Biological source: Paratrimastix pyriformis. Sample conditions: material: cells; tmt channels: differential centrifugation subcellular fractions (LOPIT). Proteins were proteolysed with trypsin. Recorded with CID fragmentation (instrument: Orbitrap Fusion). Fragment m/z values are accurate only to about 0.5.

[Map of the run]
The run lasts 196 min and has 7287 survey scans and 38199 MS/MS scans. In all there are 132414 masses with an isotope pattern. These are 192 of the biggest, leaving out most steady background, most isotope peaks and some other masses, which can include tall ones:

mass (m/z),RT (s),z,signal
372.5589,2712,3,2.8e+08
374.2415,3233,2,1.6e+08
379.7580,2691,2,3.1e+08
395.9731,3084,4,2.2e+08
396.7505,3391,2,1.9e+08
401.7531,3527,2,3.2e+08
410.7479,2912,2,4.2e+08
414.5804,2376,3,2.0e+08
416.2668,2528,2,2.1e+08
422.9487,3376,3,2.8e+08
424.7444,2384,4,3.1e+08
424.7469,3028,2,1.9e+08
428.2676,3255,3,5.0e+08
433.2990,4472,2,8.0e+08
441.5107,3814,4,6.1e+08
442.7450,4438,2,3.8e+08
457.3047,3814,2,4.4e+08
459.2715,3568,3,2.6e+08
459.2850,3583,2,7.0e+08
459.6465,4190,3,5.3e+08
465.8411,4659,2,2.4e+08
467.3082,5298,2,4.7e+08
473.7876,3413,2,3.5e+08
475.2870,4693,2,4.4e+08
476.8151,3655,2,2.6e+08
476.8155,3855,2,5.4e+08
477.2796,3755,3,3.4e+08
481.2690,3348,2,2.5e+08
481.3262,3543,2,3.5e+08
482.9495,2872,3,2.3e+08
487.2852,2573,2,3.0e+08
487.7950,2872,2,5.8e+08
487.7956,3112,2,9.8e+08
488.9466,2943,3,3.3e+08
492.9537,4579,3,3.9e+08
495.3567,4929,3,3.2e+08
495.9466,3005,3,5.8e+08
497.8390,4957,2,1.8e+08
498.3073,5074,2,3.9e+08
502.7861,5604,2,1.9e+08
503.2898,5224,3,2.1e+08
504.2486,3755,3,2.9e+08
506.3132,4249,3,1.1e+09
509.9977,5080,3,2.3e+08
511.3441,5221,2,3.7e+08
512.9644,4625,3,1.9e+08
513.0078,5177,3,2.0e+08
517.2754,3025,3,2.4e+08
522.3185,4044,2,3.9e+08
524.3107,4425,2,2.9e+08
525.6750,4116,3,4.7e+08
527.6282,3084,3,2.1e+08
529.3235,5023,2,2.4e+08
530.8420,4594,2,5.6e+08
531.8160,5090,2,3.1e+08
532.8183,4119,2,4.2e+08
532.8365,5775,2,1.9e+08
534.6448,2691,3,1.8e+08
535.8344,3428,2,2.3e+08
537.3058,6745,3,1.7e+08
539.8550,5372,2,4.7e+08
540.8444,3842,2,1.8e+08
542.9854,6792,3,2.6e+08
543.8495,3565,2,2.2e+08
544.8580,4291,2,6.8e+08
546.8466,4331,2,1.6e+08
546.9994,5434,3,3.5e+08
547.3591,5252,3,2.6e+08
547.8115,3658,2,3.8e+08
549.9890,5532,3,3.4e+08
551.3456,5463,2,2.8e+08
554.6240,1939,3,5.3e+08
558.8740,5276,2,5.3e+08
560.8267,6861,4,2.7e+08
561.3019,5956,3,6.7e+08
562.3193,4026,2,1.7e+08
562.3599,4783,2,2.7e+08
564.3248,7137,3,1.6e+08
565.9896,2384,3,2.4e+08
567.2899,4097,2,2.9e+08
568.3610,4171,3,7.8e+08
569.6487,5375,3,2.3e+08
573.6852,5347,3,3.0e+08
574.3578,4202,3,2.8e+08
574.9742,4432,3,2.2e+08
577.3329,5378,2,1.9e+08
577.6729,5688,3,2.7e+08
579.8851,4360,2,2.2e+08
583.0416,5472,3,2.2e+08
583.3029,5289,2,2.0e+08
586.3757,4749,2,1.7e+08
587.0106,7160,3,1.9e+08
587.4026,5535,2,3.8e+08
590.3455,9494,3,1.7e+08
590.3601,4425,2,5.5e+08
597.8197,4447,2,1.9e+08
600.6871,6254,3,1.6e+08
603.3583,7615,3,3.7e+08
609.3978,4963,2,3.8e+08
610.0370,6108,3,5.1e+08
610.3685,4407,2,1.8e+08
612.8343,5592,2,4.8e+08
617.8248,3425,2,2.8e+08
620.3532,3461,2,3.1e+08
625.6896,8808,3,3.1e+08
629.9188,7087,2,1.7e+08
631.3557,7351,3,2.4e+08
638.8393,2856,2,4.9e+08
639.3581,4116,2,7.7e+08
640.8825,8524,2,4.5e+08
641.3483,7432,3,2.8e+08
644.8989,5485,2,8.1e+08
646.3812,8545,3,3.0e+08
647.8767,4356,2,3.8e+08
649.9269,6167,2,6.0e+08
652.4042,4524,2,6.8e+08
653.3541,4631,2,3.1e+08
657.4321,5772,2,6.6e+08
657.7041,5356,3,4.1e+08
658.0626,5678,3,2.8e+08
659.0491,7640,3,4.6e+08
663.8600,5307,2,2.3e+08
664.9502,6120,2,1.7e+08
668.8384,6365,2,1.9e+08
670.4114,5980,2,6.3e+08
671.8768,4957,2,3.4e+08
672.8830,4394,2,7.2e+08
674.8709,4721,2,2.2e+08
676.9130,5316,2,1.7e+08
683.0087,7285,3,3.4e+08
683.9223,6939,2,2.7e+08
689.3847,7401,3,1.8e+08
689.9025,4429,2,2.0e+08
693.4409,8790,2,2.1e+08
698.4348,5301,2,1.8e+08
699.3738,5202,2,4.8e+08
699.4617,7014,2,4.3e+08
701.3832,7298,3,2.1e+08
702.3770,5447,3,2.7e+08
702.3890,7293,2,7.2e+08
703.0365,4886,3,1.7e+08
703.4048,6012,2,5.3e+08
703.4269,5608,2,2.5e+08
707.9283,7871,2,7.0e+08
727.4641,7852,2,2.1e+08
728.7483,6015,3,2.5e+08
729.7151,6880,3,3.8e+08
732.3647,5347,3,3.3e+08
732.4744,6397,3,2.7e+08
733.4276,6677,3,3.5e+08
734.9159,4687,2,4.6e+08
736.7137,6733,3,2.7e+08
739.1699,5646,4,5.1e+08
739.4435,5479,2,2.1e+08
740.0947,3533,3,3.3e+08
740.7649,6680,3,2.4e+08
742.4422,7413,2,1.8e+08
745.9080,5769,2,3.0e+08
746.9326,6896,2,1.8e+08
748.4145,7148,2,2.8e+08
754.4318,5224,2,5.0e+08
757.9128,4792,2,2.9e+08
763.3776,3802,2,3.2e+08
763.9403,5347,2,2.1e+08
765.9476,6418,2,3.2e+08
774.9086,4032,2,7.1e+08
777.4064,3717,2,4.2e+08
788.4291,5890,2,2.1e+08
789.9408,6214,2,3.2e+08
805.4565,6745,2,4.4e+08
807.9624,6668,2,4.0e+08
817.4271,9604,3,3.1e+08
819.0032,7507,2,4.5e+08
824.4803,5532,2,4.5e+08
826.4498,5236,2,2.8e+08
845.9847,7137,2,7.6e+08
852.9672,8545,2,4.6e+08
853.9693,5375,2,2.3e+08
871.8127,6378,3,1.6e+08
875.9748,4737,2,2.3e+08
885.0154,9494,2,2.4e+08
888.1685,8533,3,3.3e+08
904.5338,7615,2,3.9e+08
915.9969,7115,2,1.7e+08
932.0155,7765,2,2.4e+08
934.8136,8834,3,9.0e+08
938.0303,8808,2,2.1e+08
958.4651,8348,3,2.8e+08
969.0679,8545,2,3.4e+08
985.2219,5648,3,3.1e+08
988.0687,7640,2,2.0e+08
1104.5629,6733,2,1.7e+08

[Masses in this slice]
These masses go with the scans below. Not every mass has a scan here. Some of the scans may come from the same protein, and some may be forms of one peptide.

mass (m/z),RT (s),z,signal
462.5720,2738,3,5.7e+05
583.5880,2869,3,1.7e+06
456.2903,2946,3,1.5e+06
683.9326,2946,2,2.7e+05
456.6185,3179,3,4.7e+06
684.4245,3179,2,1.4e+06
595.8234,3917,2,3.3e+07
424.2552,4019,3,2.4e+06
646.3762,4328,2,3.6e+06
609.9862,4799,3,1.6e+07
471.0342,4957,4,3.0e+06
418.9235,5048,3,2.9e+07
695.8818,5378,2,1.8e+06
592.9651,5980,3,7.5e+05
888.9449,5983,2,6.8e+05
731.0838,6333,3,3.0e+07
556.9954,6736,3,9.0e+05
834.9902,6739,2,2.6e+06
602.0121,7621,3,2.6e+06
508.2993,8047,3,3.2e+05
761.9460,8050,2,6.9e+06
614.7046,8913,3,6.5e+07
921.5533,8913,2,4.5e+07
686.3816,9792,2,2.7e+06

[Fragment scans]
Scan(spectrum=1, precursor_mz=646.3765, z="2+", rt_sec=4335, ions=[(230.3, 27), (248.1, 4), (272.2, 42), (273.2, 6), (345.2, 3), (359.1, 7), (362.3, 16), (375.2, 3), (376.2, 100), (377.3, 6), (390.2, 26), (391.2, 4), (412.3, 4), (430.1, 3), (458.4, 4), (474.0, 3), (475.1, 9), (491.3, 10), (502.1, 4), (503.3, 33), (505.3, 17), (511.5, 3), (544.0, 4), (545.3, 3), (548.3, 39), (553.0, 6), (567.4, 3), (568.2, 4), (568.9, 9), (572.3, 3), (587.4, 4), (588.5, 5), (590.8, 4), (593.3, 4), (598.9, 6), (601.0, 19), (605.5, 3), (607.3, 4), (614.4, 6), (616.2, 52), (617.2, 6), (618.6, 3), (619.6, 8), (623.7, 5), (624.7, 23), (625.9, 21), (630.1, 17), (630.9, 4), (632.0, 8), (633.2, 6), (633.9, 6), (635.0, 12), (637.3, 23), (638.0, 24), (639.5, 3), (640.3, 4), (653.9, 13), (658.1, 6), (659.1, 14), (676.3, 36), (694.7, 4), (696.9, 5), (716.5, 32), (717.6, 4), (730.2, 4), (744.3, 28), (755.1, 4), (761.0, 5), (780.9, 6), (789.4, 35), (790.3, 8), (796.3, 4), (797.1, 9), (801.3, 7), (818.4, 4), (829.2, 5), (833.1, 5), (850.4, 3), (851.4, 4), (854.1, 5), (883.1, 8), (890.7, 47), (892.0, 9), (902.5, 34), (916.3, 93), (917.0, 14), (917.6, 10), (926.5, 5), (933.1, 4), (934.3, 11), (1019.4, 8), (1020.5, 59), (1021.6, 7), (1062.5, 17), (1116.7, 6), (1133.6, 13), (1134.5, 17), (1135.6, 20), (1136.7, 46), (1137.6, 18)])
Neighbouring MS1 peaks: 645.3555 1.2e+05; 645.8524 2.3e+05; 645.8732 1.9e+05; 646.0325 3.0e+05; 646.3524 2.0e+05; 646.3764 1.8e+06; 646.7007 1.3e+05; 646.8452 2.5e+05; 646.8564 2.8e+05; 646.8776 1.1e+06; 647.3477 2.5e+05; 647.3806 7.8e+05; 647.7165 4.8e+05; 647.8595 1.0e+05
Interpreted peaks:
y1 +K(tmt) 376.2
y2 +D 491.3
y3 +G 548.3
y4 +Q 676.3
y5 +L 789.4
y6 +L 902.5
b1 +(tmt)-C(cam) 390.2
b2 +L 503.3
b3 +L 616.2
b4 +Q 744.3
b5 +G 801.3
b6 +D 916.3
a1 362.3
a2 475.1
parent-H2O++ 637.3
y1 iso1 377.3
b1 iso1 391.2
b3 iso1 617.2
y5 iso1 790.3
Matches:
- (tmt)-C(cam)LLQGDK(tmt) (0.99)

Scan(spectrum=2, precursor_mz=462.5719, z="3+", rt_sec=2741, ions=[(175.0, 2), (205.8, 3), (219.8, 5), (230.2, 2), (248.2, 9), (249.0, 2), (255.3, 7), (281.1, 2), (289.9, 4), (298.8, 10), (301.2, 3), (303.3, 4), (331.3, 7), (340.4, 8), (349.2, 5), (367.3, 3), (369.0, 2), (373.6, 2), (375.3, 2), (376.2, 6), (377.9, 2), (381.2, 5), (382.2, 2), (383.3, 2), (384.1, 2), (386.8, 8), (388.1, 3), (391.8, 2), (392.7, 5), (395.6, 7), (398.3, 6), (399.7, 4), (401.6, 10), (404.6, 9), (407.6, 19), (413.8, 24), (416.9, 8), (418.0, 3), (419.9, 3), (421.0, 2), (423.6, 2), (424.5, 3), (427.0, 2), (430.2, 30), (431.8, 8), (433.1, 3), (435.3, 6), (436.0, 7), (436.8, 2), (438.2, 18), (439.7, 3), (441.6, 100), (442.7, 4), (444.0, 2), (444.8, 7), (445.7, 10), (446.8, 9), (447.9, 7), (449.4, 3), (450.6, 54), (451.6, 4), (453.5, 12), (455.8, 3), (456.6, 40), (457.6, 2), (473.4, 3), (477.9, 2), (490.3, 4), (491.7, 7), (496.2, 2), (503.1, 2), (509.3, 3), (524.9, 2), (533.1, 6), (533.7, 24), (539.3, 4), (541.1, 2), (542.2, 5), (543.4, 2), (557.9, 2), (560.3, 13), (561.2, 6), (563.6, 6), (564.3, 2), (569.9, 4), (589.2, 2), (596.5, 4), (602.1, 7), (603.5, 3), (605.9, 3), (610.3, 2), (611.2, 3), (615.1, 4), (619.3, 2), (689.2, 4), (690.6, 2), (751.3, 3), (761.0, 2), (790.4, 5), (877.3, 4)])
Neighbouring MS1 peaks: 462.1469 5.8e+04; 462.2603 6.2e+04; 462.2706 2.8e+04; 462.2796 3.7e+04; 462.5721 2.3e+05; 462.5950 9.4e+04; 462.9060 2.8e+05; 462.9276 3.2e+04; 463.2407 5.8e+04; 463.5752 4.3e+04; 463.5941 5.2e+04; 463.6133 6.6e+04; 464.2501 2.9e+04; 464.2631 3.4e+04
Interpreted peaks:
y2 +HF 303.3
y5 +GVT 560.3
y7 +TE 790.4
b1 +(tmt)-A 301.2
b2 +H 438.2
b3 +A 509.3
b4++ +S 298.8
b6++ +TE 413.8
b10+++ 407.6
y7-H2O++ 386.8
y8-H2O++ 430.2
b6-H2O++ 404.6
parent-H2O+++ 456.6
y5 iso1 561.2
Matches:
- (tmt)-AHASTEGVTHF (0.99)

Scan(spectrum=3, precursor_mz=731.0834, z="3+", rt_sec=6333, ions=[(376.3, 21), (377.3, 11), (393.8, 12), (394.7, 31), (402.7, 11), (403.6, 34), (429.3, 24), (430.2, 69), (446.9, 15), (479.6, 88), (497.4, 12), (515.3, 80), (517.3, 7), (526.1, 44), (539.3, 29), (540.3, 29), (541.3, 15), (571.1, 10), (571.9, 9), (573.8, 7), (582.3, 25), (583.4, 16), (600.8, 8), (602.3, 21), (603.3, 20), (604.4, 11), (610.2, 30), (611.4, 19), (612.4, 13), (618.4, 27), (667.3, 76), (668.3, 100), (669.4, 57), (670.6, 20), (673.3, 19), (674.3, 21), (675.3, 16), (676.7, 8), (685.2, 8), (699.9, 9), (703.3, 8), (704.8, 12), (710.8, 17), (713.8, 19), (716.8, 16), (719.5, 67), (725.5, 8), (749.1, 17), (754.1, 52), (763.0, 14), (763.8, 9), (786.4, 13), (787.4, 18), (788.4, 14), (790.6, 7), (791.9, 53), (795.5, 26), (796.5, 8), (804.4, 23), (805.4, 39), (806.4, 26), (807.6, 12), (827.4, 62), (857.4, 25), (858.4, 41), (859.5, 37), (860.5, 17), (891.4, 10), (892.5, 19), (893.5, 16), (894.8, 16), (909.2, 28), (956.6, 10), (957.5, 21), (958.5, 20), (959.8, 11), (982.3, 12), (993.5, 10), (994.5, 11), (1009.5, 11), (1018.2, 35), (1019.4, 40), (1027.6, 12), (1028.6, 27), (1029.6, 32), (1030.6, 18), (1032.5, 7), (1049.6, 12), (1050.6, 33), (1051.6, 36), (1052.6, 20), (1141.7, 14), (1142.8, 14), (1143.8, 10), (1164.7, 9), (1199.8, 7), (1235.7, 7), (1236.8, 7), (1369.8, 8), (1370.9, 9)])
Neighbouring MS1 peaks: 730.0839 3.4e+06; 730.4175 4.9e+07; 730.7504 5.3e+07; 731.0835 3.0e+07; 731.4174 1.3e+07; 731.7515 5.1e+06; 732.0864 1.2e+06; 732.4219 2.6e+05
Interpreted peaks: no assignments
Matches: not identified

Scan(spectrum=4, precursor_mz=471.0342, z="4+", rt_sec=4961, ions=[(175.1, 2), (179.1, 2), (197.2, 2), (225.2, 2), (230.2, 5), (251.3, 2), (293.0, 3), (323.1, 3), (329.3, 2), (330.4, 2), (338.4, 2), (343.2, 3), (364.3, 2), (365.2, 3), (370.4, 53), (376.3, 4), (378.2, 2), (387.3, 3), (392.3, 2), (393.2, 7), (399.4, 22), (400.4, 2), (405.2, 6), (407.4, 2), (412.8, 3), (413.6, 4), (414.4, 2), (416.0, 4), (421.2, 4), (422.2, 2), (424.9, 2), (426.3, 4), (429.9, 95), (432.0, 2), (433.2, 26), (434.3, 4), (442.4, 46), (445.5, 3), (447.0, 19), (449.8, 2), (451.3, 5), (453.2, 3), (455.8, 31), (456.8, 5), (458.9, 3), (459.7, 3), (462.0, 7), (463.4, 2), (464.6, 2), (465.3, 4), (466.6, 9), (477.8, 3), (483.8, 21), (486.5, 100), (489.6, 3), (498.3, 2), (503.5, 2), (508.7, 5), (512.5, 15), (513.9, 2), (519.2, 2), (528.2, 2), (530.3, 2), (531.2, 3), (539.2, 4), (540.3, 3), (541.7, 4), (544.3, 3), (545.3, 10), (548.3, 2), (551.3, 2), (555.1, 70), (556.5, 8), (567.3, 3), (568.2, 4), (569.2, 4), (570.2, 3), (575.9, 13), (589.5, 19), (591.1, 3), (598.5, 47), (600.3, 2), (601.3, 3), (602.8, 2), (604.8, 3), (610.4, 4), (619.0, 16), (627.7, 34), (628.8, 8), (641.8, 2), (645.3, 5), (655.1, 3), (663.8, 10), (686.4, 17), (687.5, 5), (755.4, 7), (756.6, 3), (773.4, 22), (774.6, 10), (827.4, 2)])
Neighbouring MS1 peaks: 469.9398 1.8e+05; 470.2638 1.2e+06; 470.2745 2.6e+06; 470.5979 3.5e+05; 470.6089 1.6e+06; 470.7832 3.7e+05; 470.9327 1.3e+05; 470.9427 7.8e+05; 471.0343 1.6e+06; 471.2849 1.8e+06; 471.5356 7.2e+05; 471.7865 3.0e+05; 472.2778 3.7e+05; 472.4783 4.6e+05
Interpreted peaks:
y1 +K(tmt) 376.3
y2 +G 433.2
y3 +D 548.3
y4 +P 645.3
y6++ +GR 429.9
y7++ +L 486.5
y8+++ +H 370.4
y9++ +S 598.5
y9+++ 399.4
y10++ +M 663.8
b1 +(tmt)-L 343.2
b2 +V 442.4
b4 +LM 686.4
b5 +S 773.4
b6++ +H 455.8
b7++ +L 512.5
b9++ +GR 619.0
b11+++ +PD 483.8
b6-H2O++ 447.0
y8++ or b3 555.1
parent-H2O++++ 466.6
y2 iso1 434.3
b4 iso1 687.5
b5 iso1 774.6
Matches:
- (tmt)-LVLMSHLGRPDGK(tmt) (0.99)

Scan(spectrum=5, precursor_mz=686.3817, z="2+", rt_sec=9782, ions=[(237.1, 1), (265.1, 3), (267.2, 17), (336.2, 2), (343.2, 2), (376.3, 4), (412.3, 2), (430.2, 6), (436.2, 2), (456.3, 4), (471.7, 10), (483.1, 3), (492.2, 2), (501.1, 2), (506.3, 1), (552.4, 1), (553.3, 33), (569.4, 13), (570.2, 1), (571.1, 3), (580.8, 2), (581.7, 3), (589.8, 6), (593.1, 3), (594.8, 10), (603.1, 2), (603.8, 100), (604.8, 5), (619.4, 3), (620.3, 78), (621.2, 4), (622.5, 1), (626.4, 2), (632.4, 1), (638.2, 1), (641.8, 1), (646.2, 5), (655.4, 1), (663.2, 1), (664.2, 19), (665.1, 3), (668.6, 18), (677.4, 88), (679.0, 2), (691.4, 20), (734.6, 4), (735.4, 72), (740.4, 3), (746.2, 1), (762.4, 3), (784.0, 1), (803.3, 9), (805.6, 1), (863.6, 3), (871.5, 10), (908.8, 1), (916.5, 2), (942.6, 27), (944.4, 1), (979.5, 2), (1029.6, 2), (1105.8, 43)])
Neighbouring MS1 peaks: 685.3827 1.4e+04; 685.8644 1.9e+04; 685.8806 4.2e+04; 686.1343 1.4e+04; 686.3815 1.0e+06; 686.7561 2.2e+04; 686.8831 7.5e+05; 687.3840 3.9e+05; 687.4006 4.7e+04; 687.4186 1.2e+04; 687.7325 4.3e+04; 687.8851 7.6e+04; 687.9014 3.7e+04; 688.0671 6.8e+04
Interpreted peaks:
y2 +TF 267.2
y3 +Y 430.2
y8 803.3
y9 +I 916.5
b2 +(tmt)-LL 456.3
b3 +I 569.4
b4 +G 626.4
b6 +GG 740.4
b7 +M 871.5
b8 +A 942.6
b9 +Y 1105.8
y4-H2O 483.1
parent-H2O++ 677.4
b3 iso1 570.2
Matches:
- (tmt)-LLIGGGMAYTF (0.99)

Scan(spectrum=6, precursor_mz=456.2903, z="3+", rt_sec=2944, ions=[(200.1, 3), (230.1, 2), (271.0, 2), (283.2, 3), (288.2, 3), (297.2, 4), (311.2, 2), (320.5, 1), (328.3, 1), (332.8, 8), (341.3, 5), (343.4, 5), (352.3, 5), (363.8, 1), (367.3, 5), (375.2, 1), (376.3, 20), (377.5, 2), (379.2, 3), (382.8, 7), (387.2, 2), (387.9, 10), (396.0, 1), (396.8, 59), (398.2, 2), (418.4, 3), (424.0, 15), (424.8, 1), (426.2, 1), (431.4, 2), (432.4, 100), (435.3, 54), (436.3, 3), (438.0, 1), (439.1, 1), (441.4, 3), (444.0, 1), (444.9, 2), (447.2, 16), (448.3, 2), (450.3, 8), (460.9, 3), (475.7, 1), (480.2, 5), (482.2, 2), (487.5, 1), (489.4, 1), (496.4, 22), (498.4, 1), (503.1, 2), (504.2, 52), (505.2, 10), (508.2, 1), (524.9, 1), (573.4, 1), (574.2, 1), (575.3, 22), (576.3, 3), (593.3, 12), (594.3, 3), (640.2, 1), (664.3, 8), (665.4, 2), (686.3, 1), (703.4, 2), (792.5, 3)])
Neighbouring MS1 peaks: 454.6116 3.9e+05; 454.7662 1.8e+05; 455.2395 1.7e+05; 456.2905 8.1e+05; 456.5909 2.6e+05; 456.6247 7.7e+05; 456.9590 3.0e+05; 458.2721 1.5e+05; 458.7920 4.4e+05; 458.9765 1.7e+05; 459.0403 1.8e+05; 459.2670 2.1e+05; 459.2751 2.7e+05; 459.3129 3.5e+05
Interpreted peaks:
y1 +K(tmt) 376.3
y2 +A 447.2
y3 +G 504.2
y4 +A 575.3
y4++ 288.2
y5 +Q 703.4
y5++ 352.3
b1 +(tmt)-H 367.3
b2 +I 480.2
b3 +I 593.3
b3++ 297.2
b4 +A 664.3
b4++ 332.8
b5 +Q 792.5
b5++ 396.8
b6++ +A 432.4
b7++ +G 460.9
b8++ +A 496.4
y6++ or b5-H2O++ 387.9
y1 iso1 377.5
y2 iso1 448.3
y3 iso1 505.2
y4 iso1 576.3
b3 iso1 594.3
b4 iso1 665.4
Matches:
- (tmt)-HIIAQAGAK(tmt) (0.99)

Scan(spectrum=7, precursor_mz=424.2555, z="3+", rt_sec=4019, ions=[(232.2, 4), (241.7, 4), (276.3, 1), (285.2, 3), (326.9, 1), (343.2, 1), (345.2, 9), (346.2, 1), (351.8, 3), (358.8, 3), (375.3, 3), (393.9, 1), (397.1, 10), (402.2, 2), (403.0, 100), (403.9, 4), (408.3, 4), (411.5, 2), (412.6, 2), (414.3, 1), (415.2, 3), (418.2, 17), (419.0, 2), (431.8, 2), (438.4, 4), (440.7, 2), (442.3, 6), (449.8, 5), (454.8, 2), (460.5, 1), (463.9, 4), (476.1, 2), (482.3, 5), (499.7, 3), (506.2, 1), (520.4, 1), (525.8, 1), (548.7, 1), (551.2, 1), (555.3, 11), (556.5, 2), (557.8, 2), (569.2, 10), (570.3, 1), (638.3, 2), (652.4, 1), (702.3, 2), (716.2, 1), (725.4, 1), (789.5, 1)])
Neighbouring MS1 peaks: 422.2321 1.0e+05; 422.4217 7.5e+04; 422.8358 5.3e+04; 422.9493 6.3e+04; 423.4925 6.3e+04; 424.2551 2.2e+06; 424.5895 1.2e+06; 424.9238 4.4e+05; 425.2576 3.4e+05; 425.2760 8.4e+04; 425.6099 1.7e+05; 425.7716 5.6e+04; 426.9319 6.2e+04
Interpreted peaks:
y2 +GR 232.2
y3 +L 345.2
y4 +H 482.3
y4++ 241.7
y5 +S 569.2
y5++ 285.2
y6++ +M(ox) 358.8
y7++ +L 415.2
b2 +(tmt)-LV 442.3
b3 +L 555.3
b4++ +M(ox) 351.8
b6++ +SH 463.9
b6-H2O++ 454.8
parent-H2O+++ 418.2
b3 iso1 556.5
y5 iso1 570.3
Matches:
- (tmt)-LVLM(ox)SHLGR (0.99)

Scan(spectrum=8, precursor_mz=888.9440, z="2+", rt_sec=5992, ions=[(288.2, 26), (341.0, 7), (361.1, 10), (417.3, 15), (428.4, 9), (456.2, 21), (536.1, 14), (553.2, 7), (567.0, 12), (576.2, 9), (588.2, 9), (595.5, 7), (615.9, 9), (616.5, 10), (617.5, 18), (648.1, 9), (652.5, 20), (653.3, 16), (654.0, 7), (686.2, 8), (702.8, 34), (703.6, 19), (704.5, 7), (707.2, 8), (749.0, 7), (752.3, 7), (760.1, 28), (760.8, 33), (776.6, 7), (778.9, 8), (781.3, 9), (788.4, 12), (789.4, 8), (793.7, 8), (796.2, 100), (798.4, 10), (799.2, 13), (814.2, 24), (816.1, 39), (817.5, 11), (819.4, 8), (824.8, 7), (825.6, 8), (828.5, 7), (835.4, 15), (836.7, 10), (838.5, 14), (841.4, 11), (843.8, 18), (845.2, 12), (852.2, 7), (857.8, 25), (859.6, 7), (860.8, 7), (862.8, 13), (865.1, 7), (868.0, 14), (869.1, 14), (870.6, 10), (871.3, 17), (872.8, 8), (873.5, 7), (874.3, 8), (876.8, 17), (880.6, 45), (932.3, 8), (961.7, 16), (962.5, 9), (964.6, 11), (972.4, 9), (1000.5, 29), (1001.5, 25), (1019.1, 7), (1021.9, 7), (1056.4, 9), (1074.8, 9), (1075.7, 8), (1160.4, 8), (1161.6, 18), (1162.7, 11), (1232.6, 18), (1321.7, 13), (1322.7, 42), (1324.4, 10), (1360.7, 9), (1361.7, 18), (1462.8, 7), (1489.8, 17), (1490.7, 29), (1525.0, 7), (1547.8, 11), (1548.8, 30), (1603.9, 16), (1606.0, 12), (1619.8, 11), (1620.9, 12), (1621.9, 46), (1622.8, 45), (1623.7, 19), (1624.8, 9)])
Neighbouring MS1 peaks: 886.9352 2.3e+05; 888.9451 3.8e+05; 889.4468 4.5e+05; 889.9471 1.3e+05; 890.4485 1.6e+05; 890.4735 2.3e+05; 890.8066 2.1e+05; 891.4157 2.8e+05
Interpreted peaks:
y2 +LR 288.2
y3 +E 417.3
y5 +AE 617.5
y8 +AIC(cam) 961.7
y10 +SL 1161.6
y11 +C(cam) 1321.7
b2 +(tmt)-PE 456.2
b5 +C(cam)SL 816.1
b7 +AI 1000.5
b8 +C(cam) 1160.4
b10 +AE 1360.7
b11 +E 1489.8
y7-NH3 873.5
b5-H2O 798.4
a2 428.4
a3 588.2
a5 788.4
a6 859.6
y8 iso1 962.5
y10 iso1 1162.7
Matches:
- (tmt)-PEC(cam)SLAIC(cam)AEELR (0.99)

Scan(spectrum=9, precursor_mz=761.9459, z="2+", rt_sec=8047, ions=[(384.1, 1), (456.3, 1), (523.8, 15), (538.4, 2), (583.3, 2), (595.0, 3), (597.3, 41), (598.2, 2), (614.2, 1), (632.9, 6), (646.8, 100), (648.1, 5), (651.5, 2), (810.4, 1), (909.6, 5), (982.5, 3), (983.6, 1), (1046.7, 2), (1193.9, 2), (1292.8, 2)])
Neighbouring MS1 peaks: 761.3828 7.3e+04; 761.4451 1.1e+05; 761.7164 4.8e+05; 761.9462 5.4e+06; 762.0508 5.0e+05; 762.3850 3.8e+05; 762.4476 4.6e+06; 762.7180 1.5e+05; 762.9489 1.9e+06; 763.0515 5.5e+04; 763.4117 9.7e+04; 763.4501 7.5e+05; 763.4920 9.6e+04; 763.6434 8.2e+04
Interpreted peaks:
y5 614.2
b2 +(tmt)-LL 456.3
b7 909.6
b8 +H 1046.7
b8++ 523.8
b10 +FV 1292.8
b10++ 646.8
b9++ or y5-NH3 597.3
Matches:
- (tmt)-LLPGVTVHFVPD (0.99)

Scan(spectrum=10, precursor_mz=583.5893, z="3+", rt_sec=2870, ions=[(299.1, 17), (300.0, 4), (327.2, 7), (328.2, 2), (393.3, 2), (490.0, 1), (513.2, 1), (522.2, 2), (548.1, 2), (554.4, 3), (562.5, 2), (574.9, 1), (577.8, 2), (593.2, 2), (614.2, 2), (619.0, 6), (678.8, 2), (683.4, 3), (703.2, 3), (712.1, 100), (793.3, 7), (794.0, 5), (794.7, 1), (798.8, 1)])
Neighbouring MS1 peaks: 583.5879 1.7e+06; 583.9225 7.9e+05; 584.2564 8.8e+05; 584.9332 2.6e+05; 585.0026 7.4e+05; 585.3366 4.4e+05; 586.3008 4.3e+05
Interpreted peaks:
y9++ 554.4
y10++ +E 619.0
y11++ +E 683.4
y12++ +G 712.1
y13++ +Y 793.3
b2 +YY 327.2
a2 299.1
Matches:
- YYGEEERNDAEFAR (0.99)

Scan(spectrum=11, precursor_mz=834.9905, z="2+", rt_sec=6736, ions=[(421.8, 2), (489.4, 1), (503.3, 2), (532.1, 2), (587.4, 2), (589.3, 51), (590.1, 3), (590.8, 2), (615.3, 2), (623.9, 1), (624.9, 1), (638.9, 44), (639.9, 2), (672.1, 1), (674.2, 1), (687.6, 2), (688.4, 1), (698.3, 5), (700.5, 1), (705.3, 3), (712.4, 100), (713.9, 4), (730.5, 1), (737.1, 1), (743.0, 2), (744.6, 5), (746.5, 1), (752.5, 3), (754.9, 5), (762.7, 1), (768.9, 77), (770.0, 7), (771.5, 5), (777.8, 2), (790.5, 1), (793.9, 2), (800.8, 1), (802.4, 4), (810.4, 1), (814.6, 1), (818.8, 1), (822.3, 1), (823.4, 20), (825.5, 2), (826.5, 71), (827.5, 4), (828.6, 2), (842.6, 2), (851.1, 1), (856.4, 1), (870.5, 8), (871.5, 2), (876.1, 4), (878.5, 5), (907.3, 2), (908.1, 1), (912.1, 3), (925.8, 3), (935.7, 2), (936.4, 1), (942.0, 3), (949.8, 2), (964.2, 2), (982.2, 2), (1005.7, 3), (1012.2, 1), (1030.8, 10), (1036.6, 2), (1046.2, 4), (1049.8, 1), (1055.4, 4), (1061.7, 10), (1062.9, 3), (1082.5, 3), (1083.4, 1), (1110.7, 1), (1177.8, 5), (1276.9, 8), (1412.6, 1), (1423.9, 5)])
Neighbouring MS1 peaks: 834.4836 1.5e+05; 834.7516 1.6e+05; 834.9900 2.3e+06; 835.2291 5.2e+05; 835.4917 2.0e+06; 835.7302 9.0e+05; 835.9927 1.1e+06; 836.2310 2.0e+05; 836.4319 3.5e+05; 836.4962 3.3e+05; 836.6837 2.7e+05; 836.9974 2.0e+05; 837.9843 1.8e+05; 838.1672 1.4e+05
Interpreted peaks:
y10 1082.5
b1 +(tmt)-K(tmt) 587.4
b3 +LA 771.5
b5 +AY 1005.7
b7 +GD 1177.8
b8 +V 1276.9
b8++ 638.9
b9 +F 1423.9
b9++ 712.4
b10++ +I 768.9
b7++ or y5-H2O 589.3
parent-H2O++ 826.5
y10 iso1 1083.4
Matches:
- (tmt)-K(tmt)LAAYGDVFIN (0.99)

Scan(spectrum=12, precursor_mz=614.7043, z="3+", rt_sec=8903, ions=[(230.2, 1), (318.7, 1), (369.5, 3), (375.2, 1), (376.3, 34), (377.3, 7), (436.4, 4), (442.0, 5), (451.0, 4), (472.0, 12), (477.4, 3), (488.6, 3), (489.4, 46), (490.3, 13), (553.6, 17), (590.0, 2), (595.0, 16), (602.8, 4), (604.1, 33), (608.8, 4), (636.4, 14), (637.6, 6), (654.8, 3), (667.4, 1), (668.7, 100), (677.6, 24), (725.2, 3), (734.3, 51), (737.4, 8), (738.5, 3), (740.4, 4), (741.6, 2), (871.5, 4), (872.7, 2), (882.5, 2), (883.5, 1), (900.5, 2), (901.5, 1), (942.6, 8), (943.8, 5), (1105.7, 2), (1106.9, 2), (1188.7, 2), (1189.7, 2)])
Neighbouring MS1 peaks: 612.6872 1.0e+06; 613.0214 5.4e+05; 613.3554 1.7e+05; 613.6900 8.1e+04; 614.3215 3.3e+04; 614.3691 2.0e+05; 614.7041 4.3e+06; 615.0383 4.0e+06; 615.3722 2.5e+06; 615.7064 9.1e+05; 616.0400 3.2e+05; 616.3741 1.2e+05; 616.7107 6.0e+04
Against scan 5, the neutral mass is about 470.34 Da heavier. Recurring here: that scan's b6, b7, b8 and b9. Moved by the same mass: scan 5's y2 to 737.4 (y4 here), y3 to 900.5 (y5 here).
Interpreted peaks:
y1 +K(tmt) 376.3
y2 +L 489.4
y3 +F 636.4
y4 +T 737.4
y5 +Y 900.5
y5++ 451.0
b6 740.4
b7 +M 871.5
b7++ 436.4
b8 +A 942.6
b8++ 472.0
b9 +Y 1105.7
b9++ 553.6
b10++ +T 604.1
b11++ +F 677.6
b12++ +L 734.3
y5-H2O 882.5
y6-H2O++ 477.4
b10-H2O 1188.7
b10-H2O++ 595.0
b11-H2O++ 668.7
y1 iso1 377.3
y2 iso1 490.3
y4 iso1 738.5
y5-H2O iso1 883.5
y5 iso1 901.5
b8 iso1 943.8
b10-H2O iso1 1189.7
Matches:
- (tmt)-LLIGGGMAYTFLK(tmt) (0.99)

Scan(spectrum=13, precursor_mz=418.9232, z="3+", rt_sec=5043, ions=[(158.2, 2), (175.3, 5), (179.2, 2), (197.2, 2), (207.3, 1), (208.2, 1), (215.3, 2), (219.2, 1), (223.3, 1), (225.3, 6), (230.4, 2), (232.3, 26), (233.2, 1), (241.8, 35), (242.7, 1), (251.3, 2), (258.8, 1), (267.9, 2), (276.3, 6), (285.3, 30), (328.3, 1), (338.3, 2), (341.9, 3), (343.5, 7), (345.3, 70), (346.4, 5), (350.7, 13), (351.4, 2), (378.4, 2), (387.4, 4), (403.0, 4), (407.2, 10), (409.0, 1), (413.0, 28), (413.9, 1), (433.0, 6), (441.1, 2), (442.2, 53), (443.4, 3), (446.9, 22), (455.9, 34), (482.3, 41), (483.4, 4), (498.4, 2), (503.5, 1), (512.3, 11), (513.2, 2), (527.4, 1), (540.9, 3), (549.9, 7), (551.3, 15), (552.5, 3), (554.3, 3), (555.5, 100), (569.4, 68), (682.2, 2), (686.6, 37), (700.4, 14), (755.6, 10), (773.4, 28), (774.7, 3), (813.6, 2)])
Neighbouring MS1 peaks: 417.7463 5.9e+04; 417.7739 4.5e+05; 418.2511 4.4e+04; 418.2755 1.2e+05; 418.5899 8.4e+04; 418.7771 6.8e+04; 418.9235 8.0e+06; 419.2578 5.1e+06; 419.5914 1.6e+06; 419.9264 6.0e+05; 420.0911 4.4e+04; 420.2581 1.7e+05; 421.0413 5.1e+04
Against scan 7, this peptide measures about 16.00 Da lighter. Shared peaks include that scan's b3, y2, y3, y4, y4++, y5 and y5++. Shifted by that mass, divided by the ion's charge: scan 7's b6++ to 455.9, y6++ to 350.7, y7++ to 407.2.
Interpreted peaks:
y1 +R 175.3
y2 +G 232.3
y3 +L 345.3
y4 +H 482.3
y4++ 241.8
y5 +S 569.4
y5++ 285.3
y6 +M 700.4
y6++ 350.7
y7++ +L 407.2
b1 +(tmt)-L 343.5
b3 +VL 555.5
b4 +M 686.6
b5 +S 773.4
b5++ 387.4
b6++ +H 455.9
b7++ +L 512.3
b8++ +G 540.9
y5-H2O++ 276.3
b5-H2O 755.6
b6-H2O++ 446.9
parent-H2O+++ 413.0
y4 iso1 483.4
Matches:
- (tmt)-LVLMSHLGR (0.99)

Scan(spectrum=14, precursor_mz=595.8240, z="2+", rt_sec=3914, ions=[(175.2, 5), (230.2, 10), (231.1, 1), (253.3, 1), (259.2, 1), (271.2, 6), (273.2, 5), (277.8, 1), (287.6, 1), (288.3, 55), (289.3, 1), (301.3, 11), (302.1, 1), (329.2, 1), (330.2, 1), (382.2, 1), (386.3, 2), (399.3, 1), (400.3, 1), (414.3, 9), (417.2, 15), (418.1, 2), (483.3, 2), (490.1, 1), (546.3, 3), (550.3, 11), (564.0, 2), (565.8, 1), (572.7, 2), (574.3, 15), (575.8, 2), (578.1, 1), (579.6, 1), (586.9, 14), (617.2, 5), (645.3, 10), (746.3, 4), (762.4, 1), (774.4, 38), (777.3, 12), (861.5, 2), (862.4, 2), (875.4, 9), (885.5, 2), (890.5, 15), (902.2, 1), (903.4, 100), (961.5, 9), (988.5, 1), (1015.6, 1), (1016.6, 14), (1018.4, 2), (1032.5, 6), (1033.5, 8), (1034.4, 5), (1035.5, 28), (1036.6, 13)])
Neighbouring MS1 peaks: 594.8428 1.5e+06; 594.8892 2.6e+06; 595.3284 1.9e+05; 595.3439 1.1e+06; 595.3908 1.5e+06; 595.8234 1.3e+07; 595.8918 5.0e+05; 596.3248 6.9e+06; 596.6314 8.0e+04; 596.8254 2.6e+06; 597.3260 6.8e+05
Against scan 8, the neutral mass is about 586.24 Da lighter. Shared peaks include scan 8's y2, y3 and y5. Shifted by that mass: that scan's b7 to 414.3 (b2 here), b8 to 574.3 (b3 here), b10 to 774.4 (b5 here), b11 to 903.4 (b6 here).
Interpreted peaks:
y1 +R 175.2
y2 +L 288.3
y3 +E 417.2
y5 +AE 617.2
y6 +C(cam) 777.3
y7 +I 890.5
b1 +(tmt)-A 301.3
b2 +I 414.3
b3 +C(cam) 574.3
b4 +A 645.3
b5 +E 774.4
b6 +E 903.4
b7 +L 1016.6
y2-NH3 271.2
a1 273.2
a2 386.3
a5 746.3
a6 875.4
parent-H2O++ 586.9
y3 iso1 418.1
Matches:
- (tmt)-AIC(cam)AEELR (0.99)

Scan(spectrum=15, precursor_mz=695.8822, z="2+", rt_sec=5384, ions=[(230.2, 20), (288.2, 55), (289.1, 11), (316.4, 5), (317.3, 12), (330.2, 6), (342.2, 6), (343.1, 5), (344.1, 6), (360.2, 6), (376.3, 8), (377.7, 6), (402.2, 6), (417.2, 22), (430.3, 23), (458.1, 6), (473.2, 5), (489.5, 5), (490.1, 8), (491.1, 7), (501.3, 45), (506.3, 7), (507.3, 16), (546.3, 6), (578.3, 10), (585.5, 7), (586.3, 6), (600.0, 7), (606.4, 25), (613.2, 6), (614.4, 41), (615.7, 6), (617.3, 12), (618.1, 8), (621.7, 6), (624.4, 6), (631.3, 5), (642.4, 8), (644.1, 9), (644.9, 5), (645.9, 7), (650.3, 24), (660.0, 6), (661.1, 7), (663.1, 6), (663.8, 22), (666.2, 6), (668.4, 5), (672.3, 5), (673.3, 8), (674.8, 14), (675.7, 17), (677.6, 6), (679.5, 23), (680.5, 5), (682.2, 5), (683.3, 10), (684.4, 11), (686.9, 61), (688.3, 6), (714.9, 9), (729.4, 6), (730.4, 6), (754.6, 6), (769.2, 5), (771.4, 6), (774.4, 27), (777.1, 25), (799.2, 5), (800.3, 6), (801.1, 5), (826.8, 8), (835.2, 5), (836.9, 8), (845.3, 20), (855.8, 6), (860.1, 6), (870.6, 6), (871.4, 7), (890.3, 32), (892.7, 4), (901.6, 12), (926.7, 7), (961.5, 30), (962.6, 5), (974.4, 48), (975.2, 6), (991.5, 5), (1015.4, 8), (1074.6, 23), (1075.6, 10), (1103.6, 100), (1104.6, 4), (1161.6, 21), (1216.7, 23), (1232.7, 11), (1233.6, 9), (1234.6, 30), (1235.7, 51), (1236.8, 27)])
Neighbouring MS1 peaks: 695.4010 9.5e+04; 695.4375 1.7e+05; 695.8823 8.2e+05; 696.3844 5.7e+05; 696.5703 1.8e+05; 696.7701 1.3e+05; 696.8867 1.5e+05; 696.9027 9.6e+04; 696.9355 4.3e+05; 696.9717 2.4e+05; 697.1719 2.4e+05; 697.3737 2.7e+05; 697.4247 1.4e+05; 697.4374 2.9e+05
Compared with scan 14, the neutral mass is about 200.12 Da heavier. Recurring here: scan 14's y2, y3, y5 and y7. Moved by the same mass: that scan's b1 to 501.3 (b3 here), b2 to 614.4 (b4 here), b3 to 774.4 (b5 here), b4 to 845.3 (b6 here), b5 to 974.4 (b7 here).
Interpreted peaks:
y2 +LR 288.2
y3 +E 417.2
y4 +E 546.3
y5 +A 617.3
y7 +IC(cam) 890.3
y8 +A 961.5
y9 +L 1074.6
b2 +(tmt)-SL 430.3
b3 +A 501.3
b4 +I 614.4
b5 +C(cam) 774.4
b6 +A 845.3
b7 +E 974.4
b8 +E 1103.6
b9 +L 1216.7
a2 402.2
a3 473.2
parent-H2O++ 686.9
y8 iso1 962.6
y9 iso1 1075.6
b8 iso1 1104.6
Matches:
- (tmt)-SLAIC(cam)AEELR (0.99)

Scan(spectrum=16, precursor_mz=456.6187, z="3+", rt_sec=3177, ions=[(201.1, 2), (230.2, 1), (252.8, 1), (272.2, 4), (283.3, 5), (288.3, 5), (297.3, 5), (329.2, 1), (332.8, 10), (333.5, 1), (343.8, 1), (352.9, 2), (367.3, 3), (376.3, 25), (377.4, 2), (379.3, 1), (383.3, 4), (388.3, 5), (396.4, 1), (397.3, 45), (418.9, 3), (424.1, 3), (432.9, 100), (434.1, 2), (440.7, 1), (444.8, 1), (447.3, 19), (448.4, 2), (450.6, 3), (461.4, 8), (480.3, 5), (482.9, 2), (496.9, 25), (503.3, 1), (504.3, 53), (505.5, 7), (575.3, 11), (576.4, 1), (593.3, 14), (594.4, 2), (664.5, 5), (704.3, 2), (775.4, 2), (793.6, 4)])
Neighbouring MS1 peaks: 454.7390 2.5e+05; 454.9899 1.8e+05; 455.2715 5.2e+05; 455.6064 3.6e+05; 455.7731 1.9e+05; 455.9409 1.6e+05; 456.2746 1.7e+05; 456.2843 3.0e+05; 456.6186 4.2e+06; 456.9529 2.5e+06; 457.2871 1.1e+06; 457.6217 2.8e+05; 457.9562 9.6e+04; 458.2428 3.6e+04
Relative to scan 6, this peptide measures about 0.99 Da heavier. Recurring here: that scan's b4++, b5++, b6++, b8++, y1, y2, y3 and y4++.
Interpreted peaks:
y1 +K(tmt) 376.3
y2 +A 447.3
y3 +G 504.3
y4++ +A 288.3
y5++ +Q(deam) 352.9
b1 +(tmt)-H 367.3
b2 +I 480.3
b3 +I 593.3
b3++ 297.3
b4 +A 664.5
b4++ 332.8
b5 +Q(deam) 793.6
b5++ 397.3
b6++ +A 432.9
b7++ +G 461.4
b8++ +A 496.9
y4 or b3-H2O 575.3
y1 iso1 377.4
y2 iso1 448.4
y3 iso1 505.5
b3 iso1 594.4
Matches:
- (tmt)-HIIAQ(deam)AGAK(tmt) (0.99)

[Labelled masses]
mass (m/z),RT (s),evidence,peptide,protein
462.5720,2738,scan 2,(tmt)-AHASTEGVTHF,PGK
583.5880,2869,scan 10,YYGEEERNDAEFAR,PGK
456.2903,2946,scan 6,(tmt)-HIIAQAGAK(tmt),PGK
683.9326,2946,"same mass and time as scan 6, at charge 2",(tmt)-HIIAQAGAK(tmt),PGK
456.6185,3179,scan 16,(tmt)-HIIAQ(deam)AGAK(tmt),PGK
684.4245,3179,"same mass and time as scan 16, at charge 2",(tmt)-HIIAQ(deam)AGAK(tmt),PGK
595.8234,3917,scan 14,(tmt)-AIC(cam)AEELR,PGK
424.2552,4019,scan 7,(tmt)-LVLM(ox)SHLGR,PGK
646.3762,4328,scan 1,(tmt)-C(cam)LLQGDK(tmt),PGK
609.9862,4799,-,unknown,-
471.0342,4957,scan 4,(tmt)-LVLMSHLGRPDGK(tmt),PGK
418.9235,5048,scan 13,(tmt)-LVLMSHLGR,PGK
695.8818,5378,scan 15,(tmt)-SLAIC(cam)AEELR,PGK
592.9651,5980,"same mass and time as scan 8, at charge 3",(tmt)-PEC(cam)SLAIC(cam)AEELR,PGK
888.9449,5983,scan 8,(tmt)-PEC(cam)SLAIC(cam)AEELR,PGK
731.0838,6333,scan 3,unknown,-
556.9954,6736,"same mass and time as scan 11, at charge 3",(tmt)-K(tmt)LAAYGDVFIN,PGK
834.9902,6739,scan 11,(tmt)-K(tmt)LAAYGDVFIN,PGK
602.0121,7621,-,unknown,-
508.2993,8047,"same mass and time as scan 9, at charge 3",(tmt)-LLPGVTVHFVPD,PGK
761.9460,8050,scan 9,(tmt)-LLPGVTVHFVPD,PGK
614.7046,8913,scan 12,(tmt)-LLIGGGMAYTFLK(tmt),PGK
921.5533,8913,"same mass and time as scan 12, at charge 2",(tmt)-LLIGGGMAYTFLK(tmt),PGK
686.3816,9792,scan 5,(tmt)-LLIGGGMAYTF,PGK

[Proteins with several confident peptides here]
- Scans 1, 2, 4, 5, 6, 7, 8, 9, 10, 11, 12, 13, 14, 15 and 16: 13 peptides of Phosphoglycerate kinase (PGK, A0SNX2). These scans cover residues 46-67, 70-82, 84-95, 119-143, 152-162, 217-229 and 238-244 of its 401 residues.